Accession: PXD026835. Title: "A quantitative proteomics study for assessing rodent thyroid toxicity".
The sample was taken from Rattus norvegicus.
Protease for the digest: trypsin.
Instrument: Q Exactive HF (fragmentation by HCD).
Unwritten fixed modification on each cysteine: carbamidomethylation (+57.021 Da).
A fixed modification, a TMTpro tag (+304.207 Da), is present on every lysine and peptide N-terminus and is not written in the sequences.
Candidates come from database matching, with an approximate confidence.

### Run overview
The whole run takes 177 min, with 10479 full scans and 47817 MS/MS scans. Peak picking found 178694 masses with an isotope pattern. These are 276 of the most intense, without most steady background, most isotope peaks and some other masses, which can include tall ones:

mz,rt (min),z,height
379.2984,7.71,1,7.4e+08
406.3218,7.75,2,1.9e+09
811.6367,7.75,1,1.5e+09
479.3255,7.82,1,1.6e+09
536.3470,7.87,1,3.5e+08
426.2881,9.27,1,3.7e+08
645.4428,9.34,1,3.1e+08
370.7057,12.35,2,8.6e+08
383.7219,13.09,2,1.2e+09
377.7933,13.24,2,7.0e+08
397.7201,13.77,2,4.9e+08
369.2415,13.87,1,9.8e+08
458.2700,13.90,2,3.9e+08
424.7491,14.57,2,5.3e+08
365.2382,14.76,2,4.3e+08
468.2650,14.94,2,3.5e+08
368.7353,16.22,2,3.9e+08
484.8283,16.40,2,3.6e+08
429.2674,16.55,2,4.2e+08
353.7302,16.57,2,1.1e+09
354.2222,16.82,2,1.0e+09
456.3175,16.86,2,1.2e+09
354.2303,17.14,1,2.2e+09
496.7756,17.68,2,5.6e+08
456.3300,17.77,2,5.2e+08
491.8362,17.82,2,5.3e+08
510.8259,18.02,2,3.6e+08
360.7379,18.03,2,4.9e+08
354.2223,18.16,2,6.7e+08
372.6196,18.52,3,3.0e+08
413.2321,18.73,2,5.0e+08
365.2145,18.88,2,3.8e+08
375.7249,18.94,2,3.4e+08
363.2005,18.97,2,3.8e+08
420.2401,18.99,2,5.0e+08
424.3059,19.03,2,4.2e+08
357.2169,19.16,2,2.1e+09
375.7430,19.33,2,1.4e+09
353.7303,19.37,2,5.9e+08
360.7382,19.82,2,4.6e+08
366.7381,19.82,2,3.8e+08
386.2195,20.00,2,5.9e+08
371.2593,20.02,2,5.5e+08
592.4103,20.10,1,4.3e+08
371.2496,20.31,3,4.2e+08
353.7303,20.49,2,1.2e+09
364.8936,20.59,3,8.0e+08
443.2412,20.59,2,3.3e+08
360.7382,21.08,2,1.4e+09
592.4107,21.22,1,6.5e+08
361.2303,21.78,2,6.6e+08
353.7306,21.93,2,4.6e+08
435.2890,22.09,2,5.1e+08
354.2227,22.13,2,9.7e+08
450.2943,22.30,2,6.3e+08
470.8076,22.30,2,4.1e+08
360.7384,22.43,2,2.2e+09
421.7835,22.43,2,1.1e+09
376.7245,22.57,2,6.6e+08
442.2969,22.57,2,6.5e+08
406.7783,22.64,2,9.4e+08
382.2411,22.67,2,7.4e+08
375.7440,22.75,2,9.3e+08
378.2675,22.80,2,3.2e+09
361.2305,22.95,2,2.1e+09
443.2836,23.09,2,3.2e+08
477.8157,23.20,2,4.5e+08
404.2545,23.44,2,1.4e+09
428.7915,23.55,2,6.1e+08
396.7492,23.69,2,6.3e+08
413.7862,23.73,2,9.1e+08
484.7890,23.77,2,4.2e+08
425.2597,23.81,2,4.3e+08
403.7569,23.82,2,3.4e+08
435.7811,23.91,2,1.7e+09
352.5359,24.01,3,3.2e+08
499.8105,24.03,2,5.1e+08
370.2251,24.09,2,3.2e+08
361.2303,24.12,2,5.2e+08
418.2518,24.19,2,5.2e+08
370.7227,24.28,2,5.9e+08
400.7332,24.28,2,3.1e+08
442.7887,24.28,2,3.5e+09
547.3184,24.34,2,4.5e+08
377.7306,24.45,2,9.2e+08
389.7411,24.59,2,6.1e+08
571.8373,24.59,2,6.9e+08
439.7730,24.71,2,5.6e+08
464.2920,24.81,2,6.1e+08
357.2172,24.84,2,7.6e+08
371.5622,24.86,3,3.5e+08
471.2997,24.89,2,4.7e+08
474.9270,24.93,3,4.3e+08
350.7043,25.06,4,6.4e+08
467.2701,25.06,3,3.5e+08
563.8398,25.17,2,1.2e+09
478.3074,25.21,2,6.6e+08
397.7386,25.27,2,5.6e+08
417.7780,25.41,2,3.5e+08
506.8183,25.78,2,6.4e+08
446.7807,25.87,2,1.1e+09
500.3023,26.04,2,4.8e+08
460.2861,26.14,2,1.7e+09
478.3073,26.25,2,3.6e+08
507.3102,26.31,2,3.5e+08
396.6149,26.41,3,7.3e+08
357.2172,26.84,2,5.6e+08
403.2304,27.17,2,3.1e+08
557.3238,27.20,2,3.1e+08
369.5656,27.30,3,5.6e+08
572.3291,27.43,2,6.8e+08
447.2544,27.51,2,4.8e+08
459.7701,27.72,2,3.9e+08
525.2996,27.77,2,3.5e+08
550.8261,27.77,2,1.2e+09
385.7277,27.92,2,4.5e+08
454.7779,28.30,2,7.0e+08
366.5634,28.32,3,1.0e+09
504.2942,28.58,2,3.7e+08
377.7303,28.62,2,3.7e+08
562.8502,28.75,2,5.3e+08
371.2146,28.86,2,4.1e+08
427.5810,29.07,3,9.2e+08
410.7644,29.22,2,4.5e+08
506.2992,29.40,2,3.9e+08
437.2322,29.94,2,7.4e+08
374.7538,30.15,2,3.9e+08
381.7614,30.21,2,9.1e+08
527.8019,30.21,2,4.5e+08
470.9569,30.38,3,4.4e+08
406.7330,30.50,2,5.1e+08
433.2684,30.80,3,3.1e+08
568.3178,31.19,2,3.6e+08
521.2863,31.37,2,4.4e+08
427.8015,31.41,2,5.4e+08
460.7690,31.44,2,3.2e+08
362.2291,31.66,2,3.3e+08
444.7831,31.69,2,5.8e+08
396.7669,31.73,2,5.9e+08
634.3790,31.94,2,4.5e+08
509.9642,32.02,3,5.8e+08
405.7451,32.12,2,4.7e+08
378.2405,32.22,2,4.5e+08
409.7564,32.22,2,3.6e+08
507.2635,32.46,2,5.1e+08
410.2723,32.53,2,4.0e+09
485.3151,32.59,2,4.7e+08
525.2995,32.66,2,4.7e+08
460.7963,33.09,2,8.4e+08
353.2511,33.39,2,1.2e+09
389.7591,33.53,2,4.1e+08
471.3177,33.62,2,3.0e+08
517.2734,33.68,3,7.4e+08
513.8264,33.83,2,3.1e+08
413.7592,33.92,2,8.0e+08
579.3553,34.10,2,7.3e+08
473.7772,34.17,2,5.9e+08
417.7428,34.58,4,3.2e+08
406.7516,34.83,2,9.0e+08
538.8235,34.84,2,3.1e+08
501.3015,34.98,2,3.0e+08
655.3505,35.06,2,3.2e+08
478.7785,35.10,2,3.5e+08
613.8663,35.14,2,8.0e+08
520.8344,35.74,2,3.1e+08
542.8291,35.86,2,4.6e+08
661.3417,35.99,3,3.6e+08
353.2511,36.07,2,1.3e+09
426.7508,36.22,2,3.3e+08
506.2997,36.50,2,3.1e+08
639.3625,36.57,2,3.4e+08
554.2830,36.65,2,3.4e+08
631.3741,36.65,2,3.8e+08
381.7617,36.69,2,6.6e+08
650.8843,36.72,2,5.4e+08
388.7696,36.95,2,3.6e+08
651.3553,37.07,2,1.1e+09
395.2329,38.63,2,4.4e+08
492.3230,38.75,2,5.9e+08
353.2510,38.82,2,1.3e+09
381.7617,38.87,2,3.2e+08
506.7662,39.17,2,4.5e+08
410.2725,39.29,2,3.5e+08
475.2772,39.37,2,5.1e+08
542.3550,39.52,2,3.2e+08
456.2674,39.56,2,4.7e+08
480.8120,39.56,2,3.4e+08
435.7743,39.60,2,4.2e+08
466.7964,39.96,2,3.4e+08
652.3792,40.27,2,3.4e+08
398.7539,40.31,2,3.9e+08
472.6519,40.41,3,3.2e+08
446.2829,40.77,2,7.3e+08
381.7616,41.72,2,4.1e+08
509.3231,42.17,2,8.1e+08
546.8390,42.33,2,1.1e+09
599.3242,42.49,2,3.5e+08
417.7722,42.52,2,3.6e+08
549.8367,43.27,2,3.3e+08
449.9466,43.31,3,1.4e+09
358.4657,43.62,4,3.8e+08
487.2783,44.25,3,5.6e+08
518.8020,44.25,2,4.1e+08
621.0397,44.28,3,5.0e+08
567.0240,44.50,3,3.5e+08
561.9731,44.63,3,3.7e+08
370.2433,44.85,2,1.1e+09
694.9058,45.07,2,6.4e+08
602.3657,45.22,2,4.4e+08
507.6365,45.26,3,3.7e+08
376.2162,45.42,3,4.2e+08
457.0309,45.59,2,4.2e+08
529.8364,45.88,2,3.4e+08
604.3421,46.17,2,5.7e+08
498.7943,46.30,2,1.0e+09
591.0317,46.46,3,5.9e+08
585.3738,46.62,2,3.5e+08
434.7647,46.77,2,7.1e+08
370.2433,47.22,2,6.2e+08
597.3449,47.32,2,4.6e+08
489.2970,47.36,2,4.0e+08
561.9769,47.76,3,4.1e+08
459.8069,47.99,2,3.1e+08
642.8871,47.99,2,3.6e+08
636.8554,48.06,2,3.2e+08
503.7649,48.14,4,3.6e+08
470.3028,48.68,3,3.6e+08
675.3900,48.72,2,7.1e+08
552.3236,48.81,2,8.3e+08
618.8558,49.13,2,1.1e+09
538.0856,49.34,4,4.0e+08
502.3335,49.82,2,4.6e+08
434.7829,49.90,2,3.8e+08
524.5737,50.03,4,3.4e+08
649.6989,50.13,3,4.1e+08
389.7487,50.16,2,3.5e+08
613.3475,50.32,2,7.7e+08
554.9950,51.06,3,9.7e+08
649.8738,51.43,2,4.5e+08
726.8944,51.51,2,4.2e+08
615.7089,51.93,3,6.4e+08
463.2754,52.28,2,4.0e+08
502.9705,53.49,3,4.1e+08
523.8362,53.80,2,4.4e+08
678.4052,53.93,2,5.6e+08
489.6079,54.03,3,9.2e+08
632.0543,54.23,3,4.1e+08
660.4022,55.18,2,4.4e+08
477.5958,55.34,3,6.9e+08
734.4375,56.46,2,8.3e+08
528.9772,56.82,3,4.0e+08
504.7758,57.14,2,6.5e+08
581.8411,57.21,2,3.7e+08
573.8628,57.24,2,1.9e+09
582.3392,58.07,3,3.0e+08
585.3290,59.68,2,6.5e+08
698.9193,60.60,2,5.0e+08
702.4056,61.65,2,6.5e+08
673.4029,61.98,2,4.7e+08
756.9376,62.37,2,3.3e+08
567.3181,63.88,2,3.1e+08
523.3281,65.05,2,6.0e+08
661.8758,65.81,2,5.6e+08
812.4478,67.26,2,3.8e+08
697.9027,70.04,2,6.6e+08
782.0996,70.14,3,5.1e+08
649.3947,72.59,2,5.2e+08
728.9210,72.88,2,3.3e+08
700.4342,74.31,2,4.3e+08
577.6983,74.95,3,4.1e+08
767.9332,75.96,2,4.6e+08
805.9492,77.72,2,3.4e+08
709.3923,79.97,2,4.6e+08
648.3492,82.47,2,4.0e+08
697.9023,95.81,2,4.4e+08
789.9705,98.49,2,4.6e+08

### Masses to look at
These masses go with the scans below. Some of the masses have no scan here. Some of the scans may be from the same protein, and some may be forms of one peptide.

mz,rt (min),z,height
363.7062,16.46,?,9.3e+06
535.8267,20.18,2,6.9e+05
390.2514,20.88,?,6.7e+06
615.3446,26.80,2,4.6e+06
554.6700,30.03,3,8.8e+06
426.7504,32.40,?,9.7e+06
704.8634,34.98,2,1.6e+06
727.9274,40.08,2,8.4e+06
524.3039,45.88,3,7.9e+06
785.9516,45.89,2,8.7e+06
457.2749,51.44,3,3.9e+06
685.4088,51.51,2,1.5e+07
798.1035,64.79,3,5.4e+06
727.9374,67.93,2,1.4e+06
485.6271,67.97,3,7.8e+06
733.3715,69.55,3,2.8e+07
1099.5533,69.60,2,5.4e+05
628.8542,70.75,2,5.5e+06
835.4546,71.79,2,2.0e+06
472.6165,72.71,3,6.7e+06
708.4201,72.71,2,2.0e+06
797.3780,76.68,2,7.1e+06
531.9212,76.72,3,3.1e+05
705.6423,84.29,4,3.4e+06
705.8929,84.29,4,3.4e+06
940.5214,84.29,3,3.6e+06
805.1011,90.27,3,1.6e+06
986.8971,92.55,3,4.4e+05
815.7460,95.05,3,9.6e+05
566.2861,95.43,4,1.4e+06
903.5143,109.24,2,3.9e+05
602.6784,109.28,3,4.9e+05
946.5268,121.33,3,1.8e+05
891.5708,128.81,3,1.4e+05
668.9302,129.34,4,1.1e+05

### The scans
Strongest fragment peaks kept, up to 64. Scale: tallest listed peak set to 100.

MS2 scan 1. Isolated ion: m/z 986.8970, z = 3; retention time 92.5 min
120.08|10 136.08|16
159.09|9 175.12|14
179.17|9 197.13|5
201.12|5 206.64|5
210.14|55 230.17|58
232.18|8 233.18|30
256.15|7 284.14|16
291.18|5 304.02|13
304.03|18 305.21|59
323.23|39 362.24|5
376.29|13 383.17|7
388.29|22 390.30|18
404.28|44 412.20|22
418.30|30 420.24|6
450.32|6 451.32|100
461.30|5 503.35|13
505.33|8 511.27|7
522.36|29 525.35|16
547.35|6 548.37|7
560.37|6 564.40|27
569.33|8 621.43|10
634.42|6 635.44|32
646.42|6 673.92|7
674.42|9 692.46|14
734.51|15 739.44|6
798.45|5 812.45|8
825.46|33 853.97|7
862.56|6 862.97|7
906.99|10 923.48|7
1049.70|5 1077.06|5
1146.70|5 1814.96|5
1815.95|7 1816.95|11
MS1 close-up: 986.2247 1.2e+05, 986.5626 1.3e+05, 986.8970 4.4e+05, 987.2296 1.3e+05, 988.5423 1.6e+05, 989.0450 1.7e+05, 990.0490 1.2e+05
Explained peaks:
y1+ +K	451.32
y2+ +I	564.40
y3+ +A	635.44
y4+ +V	734.51
y5+ +Q	862.56
b1+ +V	404.28
b2+ +V	503.35
b3+ +G	560.37
b5+ +GK	1049.70
b5++	525.35
b8++ +PAE	673.92
b9++ +M	739.44
b11++ +GD	825.46
b12++ +Y	906.99
a1+	376.29
internal PWQ	412.20
internal PWQV	511.27
internal GGK	547.35
internal VGGK	646.42
immonium Y	136.08
immonium W	159.09
cleaved tag	305.21
b8++ M+1	674.42
What it could be: {"VVGGKPAEMGDYPWQVAIK isolated at M+1": "confident, 99%"}
From: Complement factor I (Cfi, Q9WUW3)

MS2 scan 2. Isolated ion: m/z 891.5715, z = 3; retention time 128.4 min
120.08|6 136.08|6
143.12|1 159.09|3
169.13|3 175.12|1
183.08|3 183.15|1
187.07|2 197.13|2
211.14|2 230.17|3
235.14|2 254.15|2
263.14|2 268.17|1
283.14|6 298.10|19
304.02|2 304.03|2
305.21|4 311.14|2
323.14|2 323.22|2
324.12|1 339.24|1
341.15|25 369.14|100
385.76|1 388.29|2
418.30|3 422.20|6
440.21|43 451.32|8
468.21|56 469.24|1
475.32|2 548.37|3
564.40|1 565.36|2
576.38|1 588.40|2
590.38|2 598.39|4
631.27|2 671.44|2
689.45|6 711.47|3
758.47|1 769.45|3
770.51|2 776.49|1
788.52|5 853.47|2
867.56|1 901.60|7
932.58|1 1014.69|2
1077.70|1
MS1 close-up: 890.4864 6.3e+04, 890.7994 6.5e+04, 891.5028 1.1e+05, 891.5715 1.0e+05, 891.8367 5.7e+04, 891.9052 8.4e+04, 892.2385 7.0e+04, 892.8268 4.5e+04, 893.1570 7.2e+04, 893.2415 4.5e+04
Explained peaks:
y1+ +K	451.32
y2+ +F	598.39
y3+ +I	711.47
y5+ +GV	867.56
y7+ +PL	1077.70
b2+ +GI	475.32
b3+ +L	588.40
b4+ +T	689.45
b5+ +V	788.52
b6+ +I	901.60
b7+ +I	1014.69
b4-H2O+	671.44
b5-H2O+	770.51
immonium F	120.08
cleaved tag	305.21
What it could be: {"GILTVIIPVGSQLPLGVIFK": "fairly confident, 90%"}
From: Lysosome-associated membrane glycoprotein 2 (Lamp2, P17046)

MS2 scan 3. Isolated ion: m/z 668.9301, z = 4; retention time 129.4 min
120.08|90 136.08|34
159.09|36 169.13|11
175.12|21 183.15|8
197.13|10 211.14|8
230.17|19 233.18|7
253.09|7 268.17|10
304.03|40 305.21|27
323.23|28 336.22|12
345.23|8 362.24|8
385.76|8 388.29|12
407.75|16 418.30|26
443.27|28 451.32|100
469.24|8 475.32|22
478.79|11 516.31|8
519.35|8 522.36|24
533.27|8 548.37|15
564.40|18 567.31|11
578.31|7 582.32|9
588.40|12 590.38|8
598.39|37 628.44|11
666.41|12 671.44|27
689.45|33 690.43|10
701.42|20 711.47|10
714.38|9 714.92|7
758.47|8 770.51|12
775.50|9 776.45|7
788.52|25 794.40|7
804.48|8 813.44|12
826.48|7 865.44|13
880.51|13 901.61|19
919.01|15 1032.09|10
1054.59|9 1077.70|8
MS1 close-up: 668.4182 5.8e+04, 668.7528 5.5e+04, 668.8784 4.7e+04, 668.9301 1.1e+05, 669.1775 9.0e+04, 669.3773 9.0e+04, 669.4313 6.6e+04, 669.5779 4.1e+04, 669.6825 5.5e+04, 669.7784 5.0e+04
Same neutral mass as scan 2, at another charge. The peaks in common include that scan's b3+, b4+, b5+, b6+, y1+, y2+, y3+ and y7+.
Explained peaks:
y1+ +K	451.32
y2+ +F	598.39
y3+ +I	711.47
y7+	1077.70
b1+ +G	362.24
b2+ +I	475.32
b3+ +L	588.40
b4+ +T	689.45
b5+ +V	788.52
b6+ +I	901.61
b4-H2O+	671.44
b5-H2O+	770.51
internal PLG	268.17
internal PVGSQ	469.24
internal PVGSQL	582.32
immonium F	120.08
cleaved tag	305.21
What it could be: {"GILTVIIPVGSQLPLGVIFK": "confident, 99%"}
From: Lysosome-associated membrane glycoprotein 2 (Lamp2, P17046)

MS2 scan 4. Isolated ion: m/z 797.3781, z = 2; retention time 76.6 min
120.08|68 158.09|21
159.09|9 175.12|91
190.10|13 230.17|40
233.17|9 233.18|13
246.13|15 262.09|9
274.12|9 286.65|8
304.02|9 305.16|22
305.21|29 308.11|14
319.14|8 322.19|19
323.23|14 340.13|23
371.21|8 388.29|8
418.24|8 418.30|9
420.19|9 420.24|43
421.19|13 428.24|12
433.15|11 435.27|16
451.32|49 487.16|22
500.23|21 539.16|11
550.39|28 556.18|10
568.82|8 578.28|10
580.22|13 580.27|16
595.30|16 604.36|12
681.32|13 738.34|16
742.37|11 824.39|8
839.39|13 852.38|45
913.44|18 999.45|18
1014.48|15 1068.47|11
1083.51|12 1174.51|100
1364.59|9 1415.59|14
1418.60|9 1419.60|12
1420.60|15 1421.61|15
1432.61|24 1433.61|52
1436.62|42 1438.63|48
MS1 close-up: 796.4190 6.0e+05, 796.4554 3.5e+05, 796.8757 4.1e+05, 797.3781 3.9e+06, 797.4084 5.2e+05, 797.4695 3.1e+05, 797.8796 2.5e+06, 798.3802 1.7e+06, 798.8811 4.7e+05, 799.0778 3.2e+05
Explained peaks:
y1+ +R	175.12
y2+ +F	322.19
y3+ +L	435.27
y4+ +C	595.30
y5+ +F	742.37
y7+ +GN	913.44
y8+ +T	1014.48
y9+ +C	1174.51
b1+ +D	420.24
b2+ +C	580.27
b3+ +T	681.32
b4+ +G	738.34
b5+ +N	852.38
b6+ +F	999.45
y1-NH3+	158.09
y2-NH3+	305.16
y3-NH3+	418.24
y4-NH3+	578.28
y6-NH3+	839.39
a5+	824.39
internal CL-CO	246.13
internal CT	262.09
internal CL	274.12
internal FC	308.11
internal GNF	319.14
internal TGNF	420.19
internal FCL	421.19
internal CTGN	433.15
immonium F	120.08
cleaved tag	305.21
What it could be: {"DCTGNFCLFR": "confident, 99%"}
From: Serotransferrin (Tf, P12346)

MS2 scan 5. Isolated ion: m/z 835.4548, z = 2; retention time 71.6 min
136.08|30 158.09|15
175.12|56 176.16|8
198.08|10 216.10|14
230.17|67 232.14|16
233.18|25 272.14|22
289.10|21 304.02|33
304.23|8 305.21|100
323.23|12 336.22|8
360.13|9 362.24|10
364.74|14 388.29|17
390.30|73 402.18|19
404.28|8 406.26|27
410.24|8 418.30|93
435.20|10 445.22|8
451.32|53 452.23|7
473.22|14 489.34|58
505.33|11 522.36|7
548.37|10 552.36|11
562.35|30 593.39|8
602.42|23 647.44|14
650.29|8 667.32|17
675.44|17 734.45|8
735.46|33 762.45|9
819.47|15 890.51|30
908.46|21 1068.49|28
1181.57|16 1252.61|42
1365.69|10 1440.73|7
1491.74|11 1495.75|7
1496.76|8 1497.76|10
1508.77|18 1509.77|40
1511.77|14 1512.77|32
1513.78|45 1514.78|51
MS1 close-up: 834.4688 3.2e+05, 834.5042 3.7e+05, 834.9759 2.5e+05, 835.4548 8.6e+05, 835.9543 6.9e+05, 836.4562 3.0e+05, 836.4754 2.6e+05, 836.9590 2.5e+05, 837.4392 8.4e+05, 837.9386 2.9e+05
Explained peaks:
y1+ +R	175.12
y3+ +YN	452.23
y5+ +SQ	667.32
y8+ +GAI	908.46
y9+ +C	1068.49
y10+ +I	1181.57
y11+ +A	1252.61
b1+ +I	418.30
b2+ +A	489.34
b3+ +I	602.42
b4+ +C	762.45
b5+ +G	819.47
b6+ +A	890.51
y1-NH3+	158.09
y2-NH3+	272.14
y3-NH3+	435.20
y5-NH3+	650.29
a1+	390.30
a4+	734.45
internal CGA	289.10
internal AICG	402.18
immonium Y	136.08
cleaved tag	305.21
What it could be: {"IAICGAISQYNR": "confident, 99%"}
From: Prostaglandin reductase 1 (Ptgr1, P97584)

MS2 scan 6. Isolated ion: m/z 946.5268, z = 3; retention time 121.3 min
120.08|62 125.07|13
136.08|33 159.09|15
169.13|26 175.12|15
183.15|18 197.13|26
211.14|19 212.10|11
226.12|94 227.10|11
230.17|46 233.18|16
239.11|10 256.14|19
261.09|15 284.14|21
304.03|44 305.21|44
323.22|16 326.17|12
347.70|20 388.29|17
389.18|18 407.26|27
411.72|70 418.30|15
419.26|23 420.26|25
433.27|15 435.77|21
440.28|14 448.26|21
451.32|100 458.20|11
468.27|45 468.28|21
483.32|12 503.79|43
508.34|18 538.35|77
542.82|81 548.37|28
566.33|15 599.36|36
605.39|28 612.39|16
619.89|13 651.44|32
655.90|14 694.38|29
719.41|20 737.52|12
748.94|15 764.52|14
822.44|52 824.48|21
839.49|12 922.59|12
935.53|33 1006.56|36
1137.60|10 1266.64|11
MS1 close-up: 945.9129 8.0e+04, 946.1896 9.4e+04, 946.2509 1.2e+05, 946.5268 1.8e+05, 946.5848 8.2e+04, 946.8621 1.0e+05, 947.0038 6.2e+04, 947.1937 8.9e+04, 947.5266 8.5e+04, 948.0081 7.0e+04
Explained peaks:
y1+ +K	451.32
y2+ +S	538.35
y3+ +I	651.44
y4+ +L	764.52
y6+ +SA	922.59
b1+ +N	419.26
b2+ +F	566.33
b3+ +Q	694.38
b4+ +Q	822.44
b5+ +L	935.53
b6+ +A	1006.56
b7+ +M	1137.60
b8+ +E	1266.64
internal PQY	389.18
immonium F	120.08
immonium Y	136.08
cleaved tag	305.21
What it could be: {"NFQQLAMEFLPQYSALISK isolated at M+1": "confident, 99%"}
From: Interferon gamma inducible protein, isoform CRA_a (Ifi47, A6HDU9)

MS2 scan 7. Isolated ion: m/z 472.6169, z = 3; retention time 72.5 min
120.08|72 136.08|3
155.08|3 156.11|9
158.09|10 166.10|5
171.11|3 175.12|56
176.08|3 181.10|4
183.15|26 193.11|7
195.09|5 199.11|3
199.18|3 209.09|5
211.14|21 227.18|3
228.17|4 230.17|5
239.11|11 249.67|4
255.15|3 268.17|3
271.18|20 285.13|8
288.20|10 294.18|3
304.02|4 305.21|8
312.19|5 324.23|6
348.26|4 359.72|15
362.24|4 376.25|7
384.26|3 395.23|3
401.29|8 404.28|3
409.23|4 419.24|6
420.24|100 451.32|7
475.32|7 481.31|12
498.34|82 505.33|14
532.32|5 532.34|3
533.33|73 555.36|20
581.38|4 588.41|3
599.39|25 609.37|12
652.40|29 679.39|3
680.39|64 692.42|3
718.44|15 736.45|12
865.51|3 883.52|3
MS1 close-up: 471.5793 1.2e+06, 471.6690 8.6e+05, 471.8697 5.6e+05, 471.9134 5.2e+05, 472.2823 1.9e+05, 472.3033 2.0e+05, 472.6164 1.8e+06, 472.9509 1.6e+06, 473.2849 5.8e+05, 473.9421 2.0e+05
Explained peaks:
y1+ +R	175.12
y2+ +L	288.20
y3+ +I	401.29
y4+ +P	498.34
y4++	249.67
y5+ +T	599.39
y6+ +H	736.45
y7+ +F	883.52
b1+ +D	420.24
b2+ +L	533.33
b3+ +F	680.39
b4++ +H	409.23
y1-NH3+	158.09
y2-NH3+	271.18
y3-NH3+	384.26
y4-NH3+	481.31
y5-H2O+	581.38
y6-H2O+	718.44
y6-H2O++	359.72
y7-H2O+	865.51
a2+	505.33
a3+	652.40
internal TP-CO	171.11
internal TP-H2O	181.10
internal PI-CO	183.15
internal TP	199.11
internal IL-CO	199.18
internal PI	211.14
internal IL	227.18
internal HT	239.11
internal FH	285.13
internal TPI-H2O	294.18
internal TPI	312.19
internal PIL	324.23
immonium F	120.08
cleaved tag	305.21
What it could be: {"DLFHTPILR": "confident, 99%"}
From: Integral membrane transport protein UST5r (Ust5r, A0A9K3Y8C4)

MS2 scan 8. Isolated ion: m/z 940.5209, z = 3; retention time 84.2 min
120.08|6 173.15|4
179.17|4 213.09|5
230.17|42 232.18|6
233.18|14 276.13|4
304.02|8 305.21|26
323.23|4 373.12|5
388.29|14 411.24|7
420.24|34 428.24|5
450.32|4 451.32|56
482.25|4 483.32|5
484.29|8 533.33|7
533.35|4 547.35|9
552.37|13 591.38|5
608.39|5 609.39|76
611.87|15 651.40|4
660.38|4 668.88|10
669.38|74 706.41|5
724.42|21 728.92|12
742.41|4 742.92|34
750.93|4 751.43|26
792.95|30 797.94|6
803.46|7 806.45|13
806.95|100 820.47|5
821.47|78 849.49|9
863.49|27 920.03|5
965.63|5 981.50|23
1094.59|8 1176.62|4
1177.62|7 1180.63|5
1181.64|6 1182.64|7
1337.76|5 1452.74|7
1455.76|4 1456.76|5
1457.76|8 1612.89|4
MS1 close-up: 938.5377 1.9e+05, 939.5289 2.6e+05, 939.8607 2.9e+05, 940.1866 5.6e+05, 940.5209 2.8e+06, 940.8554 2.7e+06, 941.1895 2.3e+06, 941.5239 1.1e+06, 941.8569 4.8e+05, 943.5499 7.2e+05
Explained peaks:
y1+ +K	451.32
y2+ +T	552.37
y3+ +G	609.39
y4+ +D	724.42
y5+ +P	821.47
y5++	411.24
y6+ +C	981.50
y7+ +L	1094.59
b1+ +D	420.24
b2+ +L	533.33
b3+ +K	965.63
b3++	483.32
b4++ +Q	547.35
b5++ +E	611.87
b6+ +D	1337.76
b6++	669.38
b7++ +F	742.92
b8+ +Q	1612.89
b8++	806.95
b9++ +L	863.49
b10++ +L	920.03
y3-H2O+	591.38
y4-H2O+	706.41
y5-H2O+	803.46
y6-H2O++	482.25
b6-H2O++	660.38
b8-H2O++	797.94
internal PD	213.09
internal FQ	276.13
internal CPD	373.12
immonium F	120.08
cleaved tag	305.21
What it could be: {"DLKQEDFQLLCPDGTK": "confident, 99%"}
From: Serotransferrin (Tf, P12346)

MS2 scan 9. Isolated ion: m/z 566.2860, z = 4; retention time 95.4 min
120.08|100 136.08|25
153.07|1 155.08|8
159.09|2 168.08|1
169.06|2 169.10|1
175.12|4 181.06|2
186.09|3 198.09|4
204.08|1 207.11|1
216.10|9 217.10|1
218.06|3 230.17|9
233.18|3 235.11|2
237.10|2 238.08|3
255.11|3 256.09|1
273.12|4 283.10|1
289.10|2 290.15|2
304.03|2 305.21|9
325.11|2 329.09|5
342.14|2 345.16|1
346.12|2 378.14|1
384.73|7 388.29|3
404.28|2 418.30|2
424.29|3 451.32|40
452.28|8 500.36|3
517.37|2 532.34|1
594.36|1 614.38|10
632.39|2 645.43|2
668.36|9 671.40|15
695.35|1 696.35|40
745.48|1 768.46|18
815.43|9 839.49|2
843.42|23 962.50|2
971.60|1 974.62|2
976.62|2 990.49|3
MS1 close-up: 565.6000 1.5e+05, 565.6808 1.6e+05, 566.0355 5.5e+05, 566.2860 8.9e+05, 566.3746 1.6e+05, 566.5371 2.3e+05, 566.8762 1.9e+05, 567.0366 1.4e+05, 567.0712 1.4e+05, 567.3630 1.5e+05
Explained peaks:
y1+ +K	451.32
y2+ +Y	614.38
y3+ +G	671.40
y4+ +P	768.46
y4++	384.73
y5+ +A	839.49
b1+ +F	452.28
b3+ +DE	696.35
b4+ +F	843.42
b5+ +F	990.49
a1+	424.29
a3+	668.36
a4+	815.43
a5+	962.50
internal PG	155.08
internal AP	169.10
internal QG	186.09
internal SQ-H2O	198.09
internal FS-CO	207.11
internal SQ	216.10
internal FS-H2O	217.10
internal GC	218.06
internal FS	235.11
internal SQG-H2O	255.11
internal SQG	273.12
internal GCA	289.10
internal QGC	346.12
immonium F	120.08
immonium Y	136.08
cleaved tag	305.21
What it could be: {"FDEFFSQGCAPGYK isolated at M+1": "confident, 99%"}
From: Serotransferrin (Tf, P12346)

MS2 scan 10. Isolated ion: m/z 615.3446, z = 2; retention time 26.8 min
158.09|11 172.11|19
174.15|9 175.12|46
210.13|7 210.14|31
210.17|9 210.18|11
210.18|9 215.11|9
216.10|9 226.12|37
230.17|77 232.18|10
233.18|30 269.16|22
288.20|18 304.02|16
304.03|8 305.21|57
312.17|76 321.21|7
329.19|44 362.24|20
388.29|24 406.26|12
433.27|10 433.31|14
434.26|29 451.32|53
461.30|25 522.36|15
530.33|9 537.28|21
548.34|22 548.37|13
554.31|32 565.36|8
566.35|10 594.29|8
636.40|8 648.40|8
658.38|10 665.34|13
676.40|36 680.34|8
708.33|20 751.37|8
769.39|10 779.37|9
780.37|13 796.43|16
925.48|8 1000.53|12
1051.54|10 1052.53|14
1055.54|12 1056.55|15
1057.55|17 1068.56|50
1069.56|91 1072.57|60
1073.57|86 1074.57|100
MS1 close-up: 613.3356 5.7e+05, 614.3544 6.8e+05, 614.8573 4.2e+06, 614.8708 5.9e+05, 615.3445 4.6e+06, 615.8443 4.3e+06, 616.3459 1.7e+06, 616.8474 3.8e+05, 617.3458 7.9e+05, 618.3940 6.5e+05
Explained peaks:
y1+ +R	175.12
y3+ +PG	329.19
y5+ +PQ	554.31
y7+ +SQ	769.39
b1+ +G	362.24
b2+ +V	461.30
b3+ +S	548.34
b4+ +Q	676.40
y1-NH3+	158.09
y2-NH3+	215.11
y3-NH3+	312.17
y5-NH3+	537.28
y6-NH3+	665.34
b3-H2O+	530.33
b4-H2O+	658.38
a2+	433.31
a4+	648.40
cleaved tag	305.21
What it could be: {"GVSQPQPGR": "fairly confident, 90%"}
From: Transgelin-2 (Tagln2, Q5XFX0)

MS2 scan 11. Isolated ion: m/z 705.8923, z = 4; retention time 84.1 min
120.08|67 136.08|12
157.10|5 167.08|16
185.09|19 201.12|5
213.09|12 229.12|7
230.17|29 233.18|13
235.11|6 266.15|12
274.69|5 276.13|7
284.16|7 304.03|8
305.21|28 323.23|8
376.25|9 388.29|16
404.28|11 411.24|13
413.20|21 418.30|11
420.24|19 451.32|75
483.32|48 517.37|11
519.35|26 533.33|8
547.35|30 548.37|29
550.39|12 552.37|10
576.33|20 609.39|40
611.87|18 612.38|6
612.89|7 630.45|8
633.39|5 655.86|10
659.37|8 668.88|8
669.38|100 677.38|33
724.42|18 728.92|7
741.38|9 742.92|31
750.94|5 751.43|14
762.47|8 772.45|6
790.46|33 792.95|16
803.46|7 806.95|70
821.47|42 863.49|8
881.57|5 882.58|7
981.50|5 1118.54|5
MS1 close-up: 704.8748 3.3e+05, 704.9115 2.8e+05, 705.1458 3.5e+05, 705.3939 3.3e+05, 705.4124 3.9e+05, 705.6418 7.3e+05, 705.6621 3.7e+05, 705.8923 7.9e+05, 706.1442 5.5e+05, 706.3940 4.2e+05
Explained peaks:
y1+ +K	451.32
y2+ +T	552.37
y3+ +G	609.39
y4+ +D	724.42
y5+ +P	821.47
y5++	411.24
y6+ +C	981.50
b1+ +D	420.24
b2+ +L	533.33
b3++ +K	483.32
b4++ +Q	547.35
b5++ +E	611.87
b6++ +D	669.38
b7++ +F	742.92
b8++ +Q	806.95
b9++ +L	863.49
y5-H2O+	803.46
internal PD-CO	185.09
internal PD	213.09
internal FQ	276.13
immonium F	120.08
cleaved tag	305.21
What it could be: {"DLKQEDFQLLCPDGTK isolated at M+1": "confident, 99%"}
From: Serotransferrin (Tf, P12346)

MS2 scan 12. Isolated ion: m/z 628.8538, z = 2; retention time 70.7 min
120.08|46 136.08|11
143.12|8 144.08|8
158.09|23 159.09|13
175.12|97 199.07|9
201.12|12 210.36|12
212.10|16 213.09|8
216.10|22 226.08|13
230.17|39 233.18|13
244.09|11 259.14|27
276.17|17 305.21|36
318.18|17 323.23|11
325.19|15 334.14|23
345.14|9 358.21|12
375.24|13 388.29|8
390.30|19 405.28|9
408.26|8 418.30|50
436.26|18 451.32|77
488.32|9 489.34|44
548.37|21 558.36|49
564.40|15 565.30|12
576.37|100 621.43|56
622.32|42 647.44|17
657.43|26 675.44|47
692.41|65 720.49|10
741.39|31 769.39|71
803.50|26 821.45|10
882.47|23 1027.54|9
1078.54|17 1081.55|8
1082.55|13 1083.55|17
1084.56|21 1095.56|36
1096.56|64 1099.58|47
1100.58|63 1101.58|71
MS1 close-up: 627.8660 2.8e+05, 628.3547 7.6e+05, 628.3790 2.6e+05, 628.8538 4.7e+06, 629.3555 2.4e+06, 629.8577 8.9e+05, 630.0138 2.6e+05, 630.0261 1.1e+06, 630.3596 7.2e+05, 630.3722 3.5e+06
Explained peaks:
y1+ +R	175.12
y2+ +T	276.17
y3+ +V	375.24
y4+ +I	488.32
y6+ +GF	692.41
y7+ +E	821.45
b1+ +M	436.26
b2+ +E	565.30
b3+ +G	622.32
b4+ +F	769.39
b5+ +I	882.47
y1-NH3+	158.09
y2-NH3+	259.14
y3-NH3+	358.21
a1+	408.26
a4+	741.39
internal GFI	318.18
internal EGF	334.14
immonium F	120.08
cleaved tag	305.21
What it could be: {"MEGFIVTR": "confident, 99%"}
From: Prostaglandin reductase 1 (Ptgr1, P97584)

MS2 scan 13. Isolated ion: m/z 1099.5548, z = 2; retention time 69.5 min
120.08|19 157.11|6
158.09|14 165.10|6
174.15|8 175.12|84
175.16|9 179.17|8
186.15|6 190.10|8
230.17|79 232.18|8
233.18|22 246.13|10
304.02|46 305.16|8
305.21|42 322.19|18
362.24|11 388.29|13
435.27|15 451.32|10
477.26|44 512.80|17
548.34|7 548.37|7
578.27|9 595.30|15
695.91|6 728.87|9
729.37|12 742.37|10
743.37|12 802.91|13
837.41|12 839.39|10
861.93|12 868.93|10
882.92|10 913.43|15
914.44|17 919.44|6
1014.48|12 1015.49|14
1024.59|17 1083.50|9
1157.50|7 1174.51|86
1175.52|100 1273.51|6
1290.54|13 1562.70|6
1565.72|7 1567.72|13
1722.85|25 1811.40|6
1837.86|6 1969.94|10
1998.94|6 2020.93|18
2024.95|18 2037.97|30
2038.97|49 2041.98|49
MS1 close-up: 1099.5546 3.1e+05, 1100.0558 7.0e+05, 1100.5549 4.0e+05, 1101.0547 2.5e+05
Compared with scan 4, the neutral mass is about 604.35 Da heavier. Recurring here: that scan's y1+, y2+, y3+, y4+, y5+, y7+, y8+ and y9+. Shifted by that mass: scan 4's b1+ to 1024.59 (b4+ here).
Explained peaks:
y1+ +R	175.12
y2+ +F	322.19
y3+ +L	435.27
y4+ +C	595.30
y5+ +F	742.37
y7+ +GN	913.43
y8+ +T	1014.48
y9+ +C	1174.51
b1+ +G	362.24
b2+ +D	477.26
b4+ +KD	1024.59
b8++	728.87
y1-H2O+	157.11
y1-NH3+	158.09
y2-NH3+	305.16
y4-NH3+	578.27
y6-NH3+	839.39
immonium F	120.08
cleaved tag	305.21
b8++ M+1	729.37
y7+ M+1	914.44
y8+ M+1	1015.49
y9+ M+1	1175.52
What it could be: {"GDKDCTGNFCLFR": "confident, 99%"}
From: Serotransferrin (Tf, P12346)

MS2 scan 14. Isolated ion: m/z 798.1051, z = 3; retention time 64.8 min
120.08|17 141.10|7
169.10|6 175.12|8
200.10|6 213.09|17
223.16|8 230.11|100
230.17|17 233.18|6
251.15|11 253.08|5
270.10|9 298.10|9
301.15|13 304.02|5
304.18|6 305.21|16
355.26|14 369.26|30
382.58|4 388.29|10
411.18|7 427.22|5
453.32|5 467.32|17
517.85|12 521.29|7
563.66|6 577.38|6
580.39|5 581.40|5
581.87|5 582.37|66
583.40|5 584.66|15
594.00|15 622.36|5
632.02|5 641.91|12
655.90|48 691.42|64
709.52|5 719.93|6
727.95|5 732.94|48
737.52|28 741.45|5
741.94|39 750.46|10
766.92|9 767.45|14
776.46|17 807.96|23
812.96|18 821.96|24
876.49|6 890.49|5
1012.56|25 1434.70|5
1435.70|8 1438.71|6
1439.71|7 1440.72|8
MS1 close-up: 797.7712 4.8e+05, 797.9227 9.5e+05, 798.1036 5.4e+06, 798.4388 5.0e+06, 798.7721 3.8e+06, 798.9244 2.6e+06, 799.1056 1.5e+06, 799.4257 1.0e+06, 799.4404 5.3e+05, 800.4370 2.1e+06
Explained peaks:
y2+ +PN	230.11
y3+ +A	301.15
b1+ +K	737.52
b1++	369.26
b3++ +PV	467.32
b4++ +T	517.85
b5++ +E	582.37
b6++ +F	655.90
b7++ +A	691.42
b8++ +T	741.94
b9++ +C	821.96
b10++ +H	890.49
y2-NH3+	213.09
b8-H2O++	732.94
b9-H2O++	812.96
a1+	709.52
internal AP-CO	141.10
internal AP	169.10
internal AQ	200.10
internal HL-CO	223.16
internal HL	251.15
internal CH-CO	270.10
internal CH	298.10
internal CHL	411.18
internal PVTE	427.22
immonium F	120.08
cleaved tag	305.21
What it could be: {"KPVTEFATCHLAQAPN": "confident, 99%"}
From: Serotransferrin (Tf, P12346)

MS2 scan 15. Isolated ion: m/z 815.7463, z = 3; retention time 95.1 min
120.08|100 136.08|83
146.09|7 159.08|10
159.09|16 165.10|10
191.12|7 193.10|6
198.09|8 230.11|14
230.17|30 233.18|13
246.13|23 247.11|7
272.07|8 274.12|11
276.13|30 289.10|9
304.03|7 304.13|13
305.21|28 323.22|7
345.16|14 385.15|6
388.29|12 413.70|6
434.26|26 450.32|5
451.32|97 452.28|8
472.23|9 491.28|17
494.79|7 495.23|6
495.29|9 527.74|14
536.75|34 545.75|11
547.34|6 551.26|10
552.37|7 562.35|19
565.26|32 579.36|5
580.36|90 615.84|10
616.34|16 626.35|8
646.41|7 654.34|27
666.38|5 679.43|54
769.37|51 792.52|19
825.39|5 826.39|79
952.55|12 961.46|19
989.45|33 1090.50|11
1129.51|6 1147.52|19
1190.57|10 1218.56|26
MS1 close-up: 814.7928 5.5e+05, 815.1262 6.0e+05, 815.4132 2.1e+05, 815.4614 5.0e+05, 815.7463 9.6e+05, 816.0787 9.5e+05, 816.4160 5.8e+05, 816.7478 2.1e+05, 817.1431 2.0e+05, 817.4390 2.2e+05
Explained peaks:
y1+ +K	451.32
y2+ +E	580.36
y3+ +V	679.43
y4+ +L	792.52
y5+ +C	952.55
b1+ +E	434.26
b2+ +G	491.28
b3+ +Y	654.34
b4+ +N(deam)	769.37
b5+ +G	826.39
b6+ +Y	989.45
b7+ +T	1090.50
b8+ +G	1147.52
b9+ +A	1218.56
y2-H2O+	562.35
b8-H2O+	1129.51
a3+	626.35
a6+	961.46
a9+	1190.57
internal TG	159.08
internal TGA	230.11
internal CL-CO	246.13
internal CL	274.12
internal FQ	276.13
internal QC	289.10
immonium F	120.08
immonium Y	136.08
cleaved tag	305.21
What it could be: {"EGYN(deam)GYTGAFQCLVEK": "confident, 99%"}
From: Serotransferrin (Tf, P12346)

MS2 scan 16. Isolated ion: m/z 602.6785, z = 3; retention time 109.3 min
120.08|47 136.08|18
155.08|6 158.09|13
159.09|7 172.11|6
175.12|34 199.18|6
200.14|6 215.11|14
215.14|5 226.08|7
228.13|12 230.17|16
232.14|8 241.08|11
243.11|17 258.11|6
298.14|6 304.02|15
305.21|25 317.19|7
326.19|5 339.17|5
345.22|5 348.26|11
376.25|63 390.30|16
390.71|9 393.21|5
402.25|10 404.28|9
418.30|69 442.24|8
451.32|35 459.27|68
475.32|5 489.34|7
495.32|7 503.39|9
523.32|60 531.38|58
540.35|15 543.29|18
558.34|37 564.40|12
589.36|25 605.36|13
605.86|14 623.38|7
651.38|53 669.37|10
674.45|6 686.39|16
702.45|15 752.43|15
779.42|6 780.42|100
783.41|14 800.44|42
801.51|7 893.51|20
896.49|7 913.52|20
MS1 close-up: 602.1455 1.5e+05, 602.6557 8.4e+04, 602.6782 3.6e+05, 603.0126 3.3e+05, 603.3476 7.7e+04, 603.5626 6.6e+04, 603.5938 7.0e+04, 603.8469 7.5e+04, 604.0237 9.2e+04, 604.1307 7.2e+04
Explained peaks:
y1+ +R	175.12
y2+ +G	232.14
y3+ +L	345.22
y4+ +G	402.25
y5+ +G	459.27
y6+ +V	558.34
y7+ +Q	686.39
y8+ +N	800.44
y9+ +L	913.52
b1+ +A	376.25
b2+ +F	523.32
b3+ +Q	651.38
b4+ +E	780.42
b5+ +L	893.51
y1-NH3+	158.09
y2-NH3+	215.11
y5-NH3+	442.24
y7-NH3+	669.37
y8-NH3+	783.41
y9-NH3+	896.49
a1+	348.26
a2+	495.32
a3+	623.38
a4+	752.43
internal LN-CO	200.14
internal LN	228.13
internal NQ	243.11
internal QE	258.11
immonium F	120.08
cleaved tag	305.21
What it could be: {"AFQELLNQVGGLGR": "confident, 99%"}
From: a variant or close relative of Integral membrane transport protein UST5r (Ust5r, A0A9K3Y8C4)

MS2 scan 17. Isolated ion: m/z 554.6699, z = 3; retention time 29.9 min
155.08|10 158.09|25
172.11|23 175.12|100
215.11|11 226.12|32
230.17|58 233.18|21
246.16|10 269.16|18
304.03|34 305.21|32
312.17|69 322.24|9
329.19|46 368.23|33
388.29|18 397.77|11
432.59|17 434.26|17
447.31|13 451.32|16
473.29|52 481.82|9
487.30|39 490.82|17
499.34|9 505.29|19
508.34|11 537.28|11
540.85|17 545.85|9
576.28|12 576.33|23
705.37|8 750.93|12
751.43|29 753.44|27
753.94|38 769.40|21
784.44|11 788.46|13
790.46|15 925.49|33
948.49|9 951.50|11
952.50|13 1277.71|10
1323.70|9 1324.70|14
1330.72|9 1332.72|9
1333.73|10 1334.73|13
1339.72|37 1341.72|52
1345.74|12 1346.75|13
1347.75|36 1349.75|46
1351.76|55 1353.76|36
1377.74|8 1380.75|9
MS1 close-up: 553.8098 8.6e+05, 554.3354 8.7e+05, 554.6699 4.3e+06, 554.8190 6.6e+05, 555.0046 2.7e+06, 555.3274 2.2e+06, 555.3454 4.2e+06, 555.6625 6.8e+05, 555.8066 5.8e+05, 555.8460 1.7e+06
Relative to scan 10, the neutral mass is about 432.31 Da heavier. The peaks in common include scan 10's y1+, y3+ and y7+.
Explained peaks:
y1+ +R	175.12
y3+ +PG	329.19
y7+	769.40
y9+ +GV	925.49
b2++ +KG	397.77
b3++ +V	447.31
b4++ +S	490.82
y1-NH3+	158.09
y2-NH3+	215.11
y3-NH3+	312.17
y5-NH3+	537.28
b4-H2O++	481.82
b5-H2O++	545.85
cleaved tag	305.21
What it could be: {"KGVSQPQPGR": "confident, 99%"}
From: Transgelin-2 (Tagln2, Q5XFX0)

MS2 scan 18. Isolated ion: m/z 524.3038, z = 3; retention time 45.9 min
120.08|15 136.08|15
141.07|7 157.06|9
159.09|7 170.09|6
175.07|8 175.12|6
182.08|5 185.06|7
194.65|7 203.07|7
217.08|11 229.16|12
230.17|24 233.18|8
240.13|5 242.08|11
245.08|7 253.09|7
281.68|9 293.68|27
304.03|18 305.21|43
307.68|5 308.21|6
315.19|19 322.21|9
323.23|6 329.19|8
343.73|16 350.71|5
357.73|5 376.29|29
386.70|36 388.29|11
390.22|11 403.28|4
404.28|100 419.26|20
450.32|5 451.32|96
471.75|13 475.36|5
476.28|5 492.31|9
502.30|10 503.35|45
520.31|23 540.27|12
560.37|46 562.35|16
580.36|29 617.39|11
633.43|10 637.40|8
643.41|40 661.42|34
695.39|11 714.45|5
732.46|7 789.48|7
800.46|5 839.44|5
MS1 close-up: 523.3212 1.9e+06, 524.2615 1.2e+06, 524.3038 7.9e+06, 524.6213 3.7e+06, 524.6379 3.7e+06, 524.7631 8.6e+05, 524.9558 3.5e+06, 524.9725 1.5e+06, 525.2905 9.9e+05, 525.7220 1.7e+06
Explained peaks:
y1+ +K	451.32
y2+ +E	580.36
y3+ +D	695.39
y5+ +GS	839.44
b1+ +V	404.28
b2+ +V	503.35
b3+ +G	560.37
b4+ +T	661.42
b5+ +A	732.46
b6+ +G	789.48
y2-H2O+	562.35
y2-H2O++	281.68
b4-H2O+	643.41
b5-H2O+	714.45
a1+	376.29
a2+	475.36
a4+	633.43
internal SD-CO	175.07
internal SD-H2O	185.06
internal SD	203.07
internal DE-CO	217.08
internal DE	245.08
cleaved tag	305.21
What it could be: {"VVGTAGSDEK": "confident, 99%"}
From: Prostaglandin reductase 1 (Ptgr1, P97584)

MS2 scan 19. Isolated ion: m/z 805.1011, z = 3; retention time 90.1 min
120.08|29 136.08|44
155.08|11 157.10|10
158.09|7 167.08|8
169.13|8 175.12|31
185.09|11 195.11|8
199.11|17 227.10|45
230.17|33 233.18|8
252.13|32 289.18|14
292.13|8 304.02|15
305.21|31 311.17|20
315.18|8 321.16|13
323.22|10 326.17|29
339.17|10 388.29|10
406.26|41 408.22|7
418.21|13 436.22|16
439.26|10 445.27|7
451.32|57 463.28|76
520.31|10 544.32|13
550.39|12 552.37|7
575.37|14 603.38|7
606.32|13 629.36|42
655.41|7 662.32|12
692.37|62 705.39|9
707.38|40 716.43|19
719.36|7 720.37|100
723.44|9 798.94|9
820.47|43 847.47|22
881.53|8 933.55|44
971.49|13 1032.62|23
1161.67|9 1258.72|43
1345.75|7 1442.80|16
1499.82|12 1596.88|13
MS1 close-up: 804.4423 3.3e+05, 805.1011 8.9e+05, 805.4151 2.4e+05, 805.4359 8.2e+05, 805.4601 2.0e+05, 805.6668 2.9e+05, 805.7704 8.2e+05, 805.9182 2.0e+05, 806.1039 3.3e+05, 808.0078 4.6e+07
Explained peaks:
y1+ +R	175.12
y4+ +QQL	544.32
y5+ +Y	707.38
y6+ +I	820.47
y7+ +I	933.55
y8+ +V	1032.62
y9+ +E	1161.67
y10+ +P	1258.72
y11+ +S	1345.75
y12+ +P	1442.80
y13+ +G	1499.82
y14+ +P	1596.88
y14++	798.94
y15++ +P	847.47
b1+ +T	406.26
b2+ +G	463.28
b4+ +PC	720.37
b7+ +PPG	971.49
y1-NH3+	158.09
b2-H2O+	445.27
a4+	692.37
internal GP	155.08
internal PS-CO	157.10
internal PS-H2O	167.08
internal PS	185.09
internal PP	195.11
internal PE-CO	199.11
internal PE	227.10
internal PPG	252.13
internal YQ	292.13
internal PEV	326.17
internal PGPS	339.17
internal PPGPS	436.22
internal PEVI	439.26
immonium Y	136.08
cleaved tag	305.21
What it could be: {"TGPCPPGPSPEVIIYQQLR": "confident, 99%"}
From: Prostaglandin reductase 1 (Ptgr1, P97584)

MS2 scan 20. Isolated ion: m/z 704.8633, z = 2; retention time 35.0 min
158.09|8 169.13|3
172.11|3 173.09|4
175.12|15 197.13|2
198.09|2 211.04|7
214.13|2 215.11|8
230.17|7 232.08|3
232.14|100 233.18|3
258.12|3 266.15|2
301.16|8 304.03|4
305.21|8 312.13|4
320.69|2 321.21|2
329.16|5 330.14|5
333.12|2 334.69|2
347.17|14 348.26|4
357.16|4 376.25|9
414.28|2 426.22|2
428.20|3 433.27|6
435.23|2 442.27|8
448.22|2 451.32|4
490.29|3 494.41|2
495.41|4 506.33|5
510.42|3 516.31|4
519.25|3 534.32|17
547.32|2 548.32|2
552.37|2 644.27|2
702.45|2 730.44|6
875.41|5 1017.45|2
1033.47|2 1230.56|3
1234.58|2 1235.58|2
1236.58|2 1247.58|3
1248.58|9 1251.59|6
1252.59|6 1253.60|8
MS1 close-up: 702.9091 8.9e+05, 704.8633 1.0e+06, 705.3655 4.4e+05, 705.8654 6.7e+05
Explained peaks:
y1+ +R	175.12
y2+ +G	232.14
y3+ +N(deam)	347.17
y4+ +T	448.22
y5+ +A	519.25
y8+ +PVC	875.41
y10+ +GT	1033.47
b1+ +A	376.25
b2+ +G	433.27
b3+ +T	534.32
b5+ +PV	730.44
y1-NH3+	158.09
y2-H2O+	214.13
y2-NH3+	215.11
y3-H2O+	329.16
y3-NH3+	330.14
b3-H2O+	516.31
a1+	348.26
a3+	506.33
a5+	702.45
internal PV-CO	169.13
internal AT	173.09
internal PV	197.13
internal CA	232.08
internal CAT	333.12
internal PVC	357.16
internal PVCA	428.20
internal PVCATN(deam)	644.27
cleaved tag	305.21
What it could be: {"AGTPVCATN(deam)GR": "confident, 99%"}
From: Complement factor I (Cfi, Q9WUW3)

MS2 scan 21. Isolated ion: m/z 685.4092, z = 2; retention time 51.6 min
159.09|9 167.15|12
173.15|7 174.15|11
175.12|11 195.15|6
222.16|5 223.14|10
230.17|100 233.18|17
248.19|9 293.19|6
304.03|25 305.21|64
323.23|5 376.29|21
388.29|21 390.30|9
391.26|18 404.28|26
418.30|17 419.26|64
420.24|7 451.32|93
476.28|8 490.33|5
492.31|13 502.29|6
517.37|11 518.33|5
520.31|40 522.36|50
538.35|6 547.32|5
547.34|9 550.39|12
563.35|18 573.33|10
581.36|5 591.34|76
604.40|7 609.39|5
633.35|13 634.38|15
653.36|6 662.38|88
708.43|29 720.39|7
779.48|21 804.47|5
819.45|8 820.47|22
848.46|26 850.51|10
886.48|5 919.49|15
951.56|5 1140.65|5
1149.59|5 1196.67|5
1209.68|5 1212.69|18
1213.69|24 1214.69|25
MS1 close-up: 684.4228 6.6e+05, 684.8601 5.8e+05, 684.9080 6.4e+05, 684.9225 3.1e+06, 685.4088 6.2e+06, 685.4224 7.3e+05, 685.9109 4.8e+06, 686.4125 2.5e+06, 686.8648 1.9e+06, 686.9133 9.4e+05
Explained peaks:
y1+ +K	451.32
y2+ +A	522.36
y3+ +W	708.43
y4+ +A	779.48
y5+ +A	850.51
y6+ +T	951.56
y6++	476.28
b1+ +N	419.26
b2+ +T	520.31
b3+ +A	591.34
b4+ +A	662.38
b5+ +W	848.46
b6+ +A	919.49
b2-H2O+	502.29
b3-H2O+	573.33
a1+	391.26
a2+	492.31
a3+	563.35
a4+	634.38
a5+	820.47
immonium W	159.09
cleaved tag	305.21
What it could be: {"NTAAWAK": "confident, 99%"}
From: Serotransferrin (Tf, P12346)

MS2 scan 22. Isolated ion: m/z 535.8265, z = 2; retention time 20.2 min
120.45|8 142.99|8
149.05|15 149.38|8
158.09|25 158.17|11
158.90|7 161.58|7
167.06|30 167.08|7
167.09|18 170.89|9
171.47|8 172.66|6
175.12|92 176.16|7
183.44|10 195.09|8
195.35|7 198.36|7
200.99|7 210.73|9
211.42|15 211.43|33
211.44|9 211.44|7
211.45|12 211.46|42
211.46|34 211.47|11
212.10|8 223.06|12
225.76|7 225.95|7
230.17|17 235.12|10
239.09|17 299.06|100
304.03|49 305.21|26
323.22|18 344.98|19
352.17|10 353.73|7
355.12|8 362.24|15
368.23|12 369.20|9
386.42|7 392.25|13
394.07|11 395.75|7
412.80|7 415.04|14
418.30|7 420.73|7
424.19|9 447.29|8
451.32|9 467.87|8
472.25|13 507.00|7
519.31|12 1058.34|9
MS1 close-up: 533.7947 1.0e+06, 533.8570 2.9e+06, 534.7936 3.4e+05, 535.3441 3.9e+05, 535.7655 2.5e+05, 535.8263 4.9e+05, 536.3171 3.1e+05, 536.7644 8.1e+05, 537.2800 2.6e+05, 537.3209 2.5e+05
Explained peaks: -
What it could be: no reliable match

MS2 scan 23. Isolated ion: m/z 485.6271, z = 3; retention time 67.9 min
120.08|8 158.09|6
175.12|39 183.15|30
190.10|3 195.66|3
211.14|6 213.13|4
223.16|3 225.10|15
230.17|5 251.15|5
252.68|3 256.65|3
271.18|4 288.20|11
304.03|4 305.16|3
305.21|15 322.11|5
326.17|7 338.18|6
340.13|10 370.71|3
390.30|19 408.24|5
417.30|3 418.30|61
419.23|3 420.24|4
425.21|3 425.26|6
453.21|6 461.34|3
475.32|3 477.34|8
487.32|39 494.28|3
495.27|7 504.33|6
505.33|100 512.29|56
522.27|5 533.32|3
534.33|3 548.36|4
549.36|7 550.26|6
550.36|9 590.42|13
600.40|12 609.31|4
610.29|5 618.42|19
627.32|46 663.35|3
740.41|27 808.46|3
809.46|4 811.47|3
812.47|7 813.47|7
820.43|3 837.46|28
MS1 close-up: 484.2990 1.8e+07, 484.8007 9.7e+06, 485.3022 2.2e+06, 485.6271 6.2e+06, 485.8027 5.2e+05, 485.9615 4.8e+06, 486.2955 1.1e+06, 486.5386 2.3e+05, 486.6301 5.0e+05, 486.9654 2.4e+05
Explained peaks:
y1+ +R	175.12
y2+ +L	288.20
y3+ +H	425.26
y3++	213.13
y4+ +S	512.29
y4++	256.65
y5+ +D	627.32
y6+ +L	740.41
y6++	370.71
y7+ +P	837.46
y7++	419.23
b1+ +I	418.30
b2+ +S	505.33
b3+ +I	618.42
y1-NH3+	158.09
y2-NH3+	271.18
y3-NH3+	408.24
y4-H2O+	494.28
y4-NH3+	495.27
y5-H2O+	609.31
y5-NH3+	610.29
y5-H2O++	305.16
y7-NH3+	820.43
b2-H2O+	487.32
b3-H2O+	600.40
a1+	390.30
a2+	477.34
a3+	590.42
internal IP-CO	183.15
internal IP	211.14
internal HL-CO	223.16
internal SH	225.10
internal HL	251.15
internal DSH-H2O	322.11
internal PLD	326.17
internal SHL	338.18
internal DSH	340.13
internal LDSH	453.21
internal PLDSH	550.26
internal PLDSHL	663.35
cleaved tag	305.21
What it could be: {"ISIPLDSHLR": "confident, 99%"}
From: Integral membrane transport protein UST5r (Ust5r, A0A9K3Y8C4)

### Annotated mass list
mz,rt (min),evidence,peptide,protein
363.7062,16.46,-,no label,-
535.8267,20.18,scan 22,no label,-
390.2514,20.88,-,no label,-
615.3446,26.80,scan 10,GVSQPQPGR,Tagln2
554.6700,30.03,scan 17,KGVSQPQPGR,Tagln2
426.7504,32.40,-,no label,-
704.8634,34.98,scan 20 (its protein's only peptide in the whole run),AGTPVCATN(deam)GR,Cfi (rests on one peptide)
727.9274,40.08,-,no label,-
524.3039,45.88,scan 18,VVGTAGSDEK,Ptgr1
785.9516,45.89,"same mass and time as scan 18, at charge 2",VVGTAGSDEK,Ptgr1
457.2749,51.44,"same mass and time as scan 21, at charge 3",NTAAWAK,Tf
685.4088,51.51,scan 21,NTAAWAK,Tf
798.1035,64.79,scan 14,KPVTEFATCHLAQAPN,Tf
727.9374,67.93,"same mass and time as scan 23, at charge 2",ISIPLDSHLR,Ust5r
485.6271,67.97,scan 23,ISIPLDSHLR,Ust5r
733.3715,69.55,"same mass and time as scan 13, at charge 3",GDKDCTGNFCLFR,Tf
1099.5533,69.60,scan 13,GDKDCTGNFCLFR,Tf
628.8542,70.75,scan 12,MEGFIVTR,Ptgr1
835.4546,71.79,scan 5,IAICGAISQYNR,Ptgr1
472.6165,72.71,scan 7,DLFHTPILR,Ust5r
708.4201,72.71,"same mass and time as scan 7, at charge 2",DLFHTPILR,Ust5r
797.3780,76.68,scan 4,DCTGNFCLFR,Tf
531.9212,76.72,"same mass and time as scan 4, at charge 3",DCTGNFCLFR,Tf
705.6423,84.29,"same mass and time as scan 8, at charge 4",DLKQEDFQLLCPDGTK,Tf
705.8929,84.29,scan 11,DLKQEDFQLLCPDGTK isolated at M+1,Tf
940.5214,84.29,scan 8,DLKQEDFQLLCPDGTK,Tf
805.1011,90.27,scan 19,TGPCPPGPSPEVIIYQQLR,Ptgr1
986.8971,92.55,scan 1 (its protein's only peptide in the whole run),VVGGKPAEMGDYPWQVAIK isolated at M+1,Cfi (rests on one peptide)
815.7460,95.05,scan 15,EGYN(deam)GYTGAFQCLVEK,Tf
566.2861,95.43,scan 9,FDEFFSQGCAPGYK isolated at M+1,Tf
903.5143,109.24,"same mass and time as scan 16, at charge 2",AFQELLNQVGGLGR,a variant or close relative of Ust5r
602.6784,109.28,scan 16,AFQELLNQVGGLGR,a variant or close relative of Ust5r
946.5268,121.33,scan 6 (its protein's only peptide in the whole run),NFQQLAMEFLPQYSALISK isolated at M+1,Ifi47 (rests on one peptide)
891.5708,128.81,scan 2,GILTVIIPVGSQLPLGVIFK,Lamp2
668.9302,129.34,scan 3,GILTVIIPVGSQLPLGVIFK,Lamp2

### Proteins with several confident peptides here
- Scans 1 and 20: 2 peptides of Complement factor I (Cfi, Q9WUW3). These scans cover residues 73-83 and 362-380 of its 604 residues.
- Scans 4, 8, 9, 11, 13, 14, 15 and 21: 7 peptides of Serotransferrin (Tf, P12346). These scans cover residues 497-510, 531-546, 565-603 and 630-642 of its 698 residues.
- Scans 5, 12, 18 and 19: 4 peptides of Prostaglandin reductase 1 (Ptgr1, P97584). These scans cover residues 169-178 and 236-274 of its 329 residues.
- Scans 7, 16 and 23: 3 peptides of Integral membrane transport protein UST5r (Ust5r, A0A9K3Y8C4) or of its close relatives.
- Scans 10 and 17: 2 peptides of Transgelin-2 (Tagln2, Q5XFX0). These scans cover residues 40-49 of its 199 residues.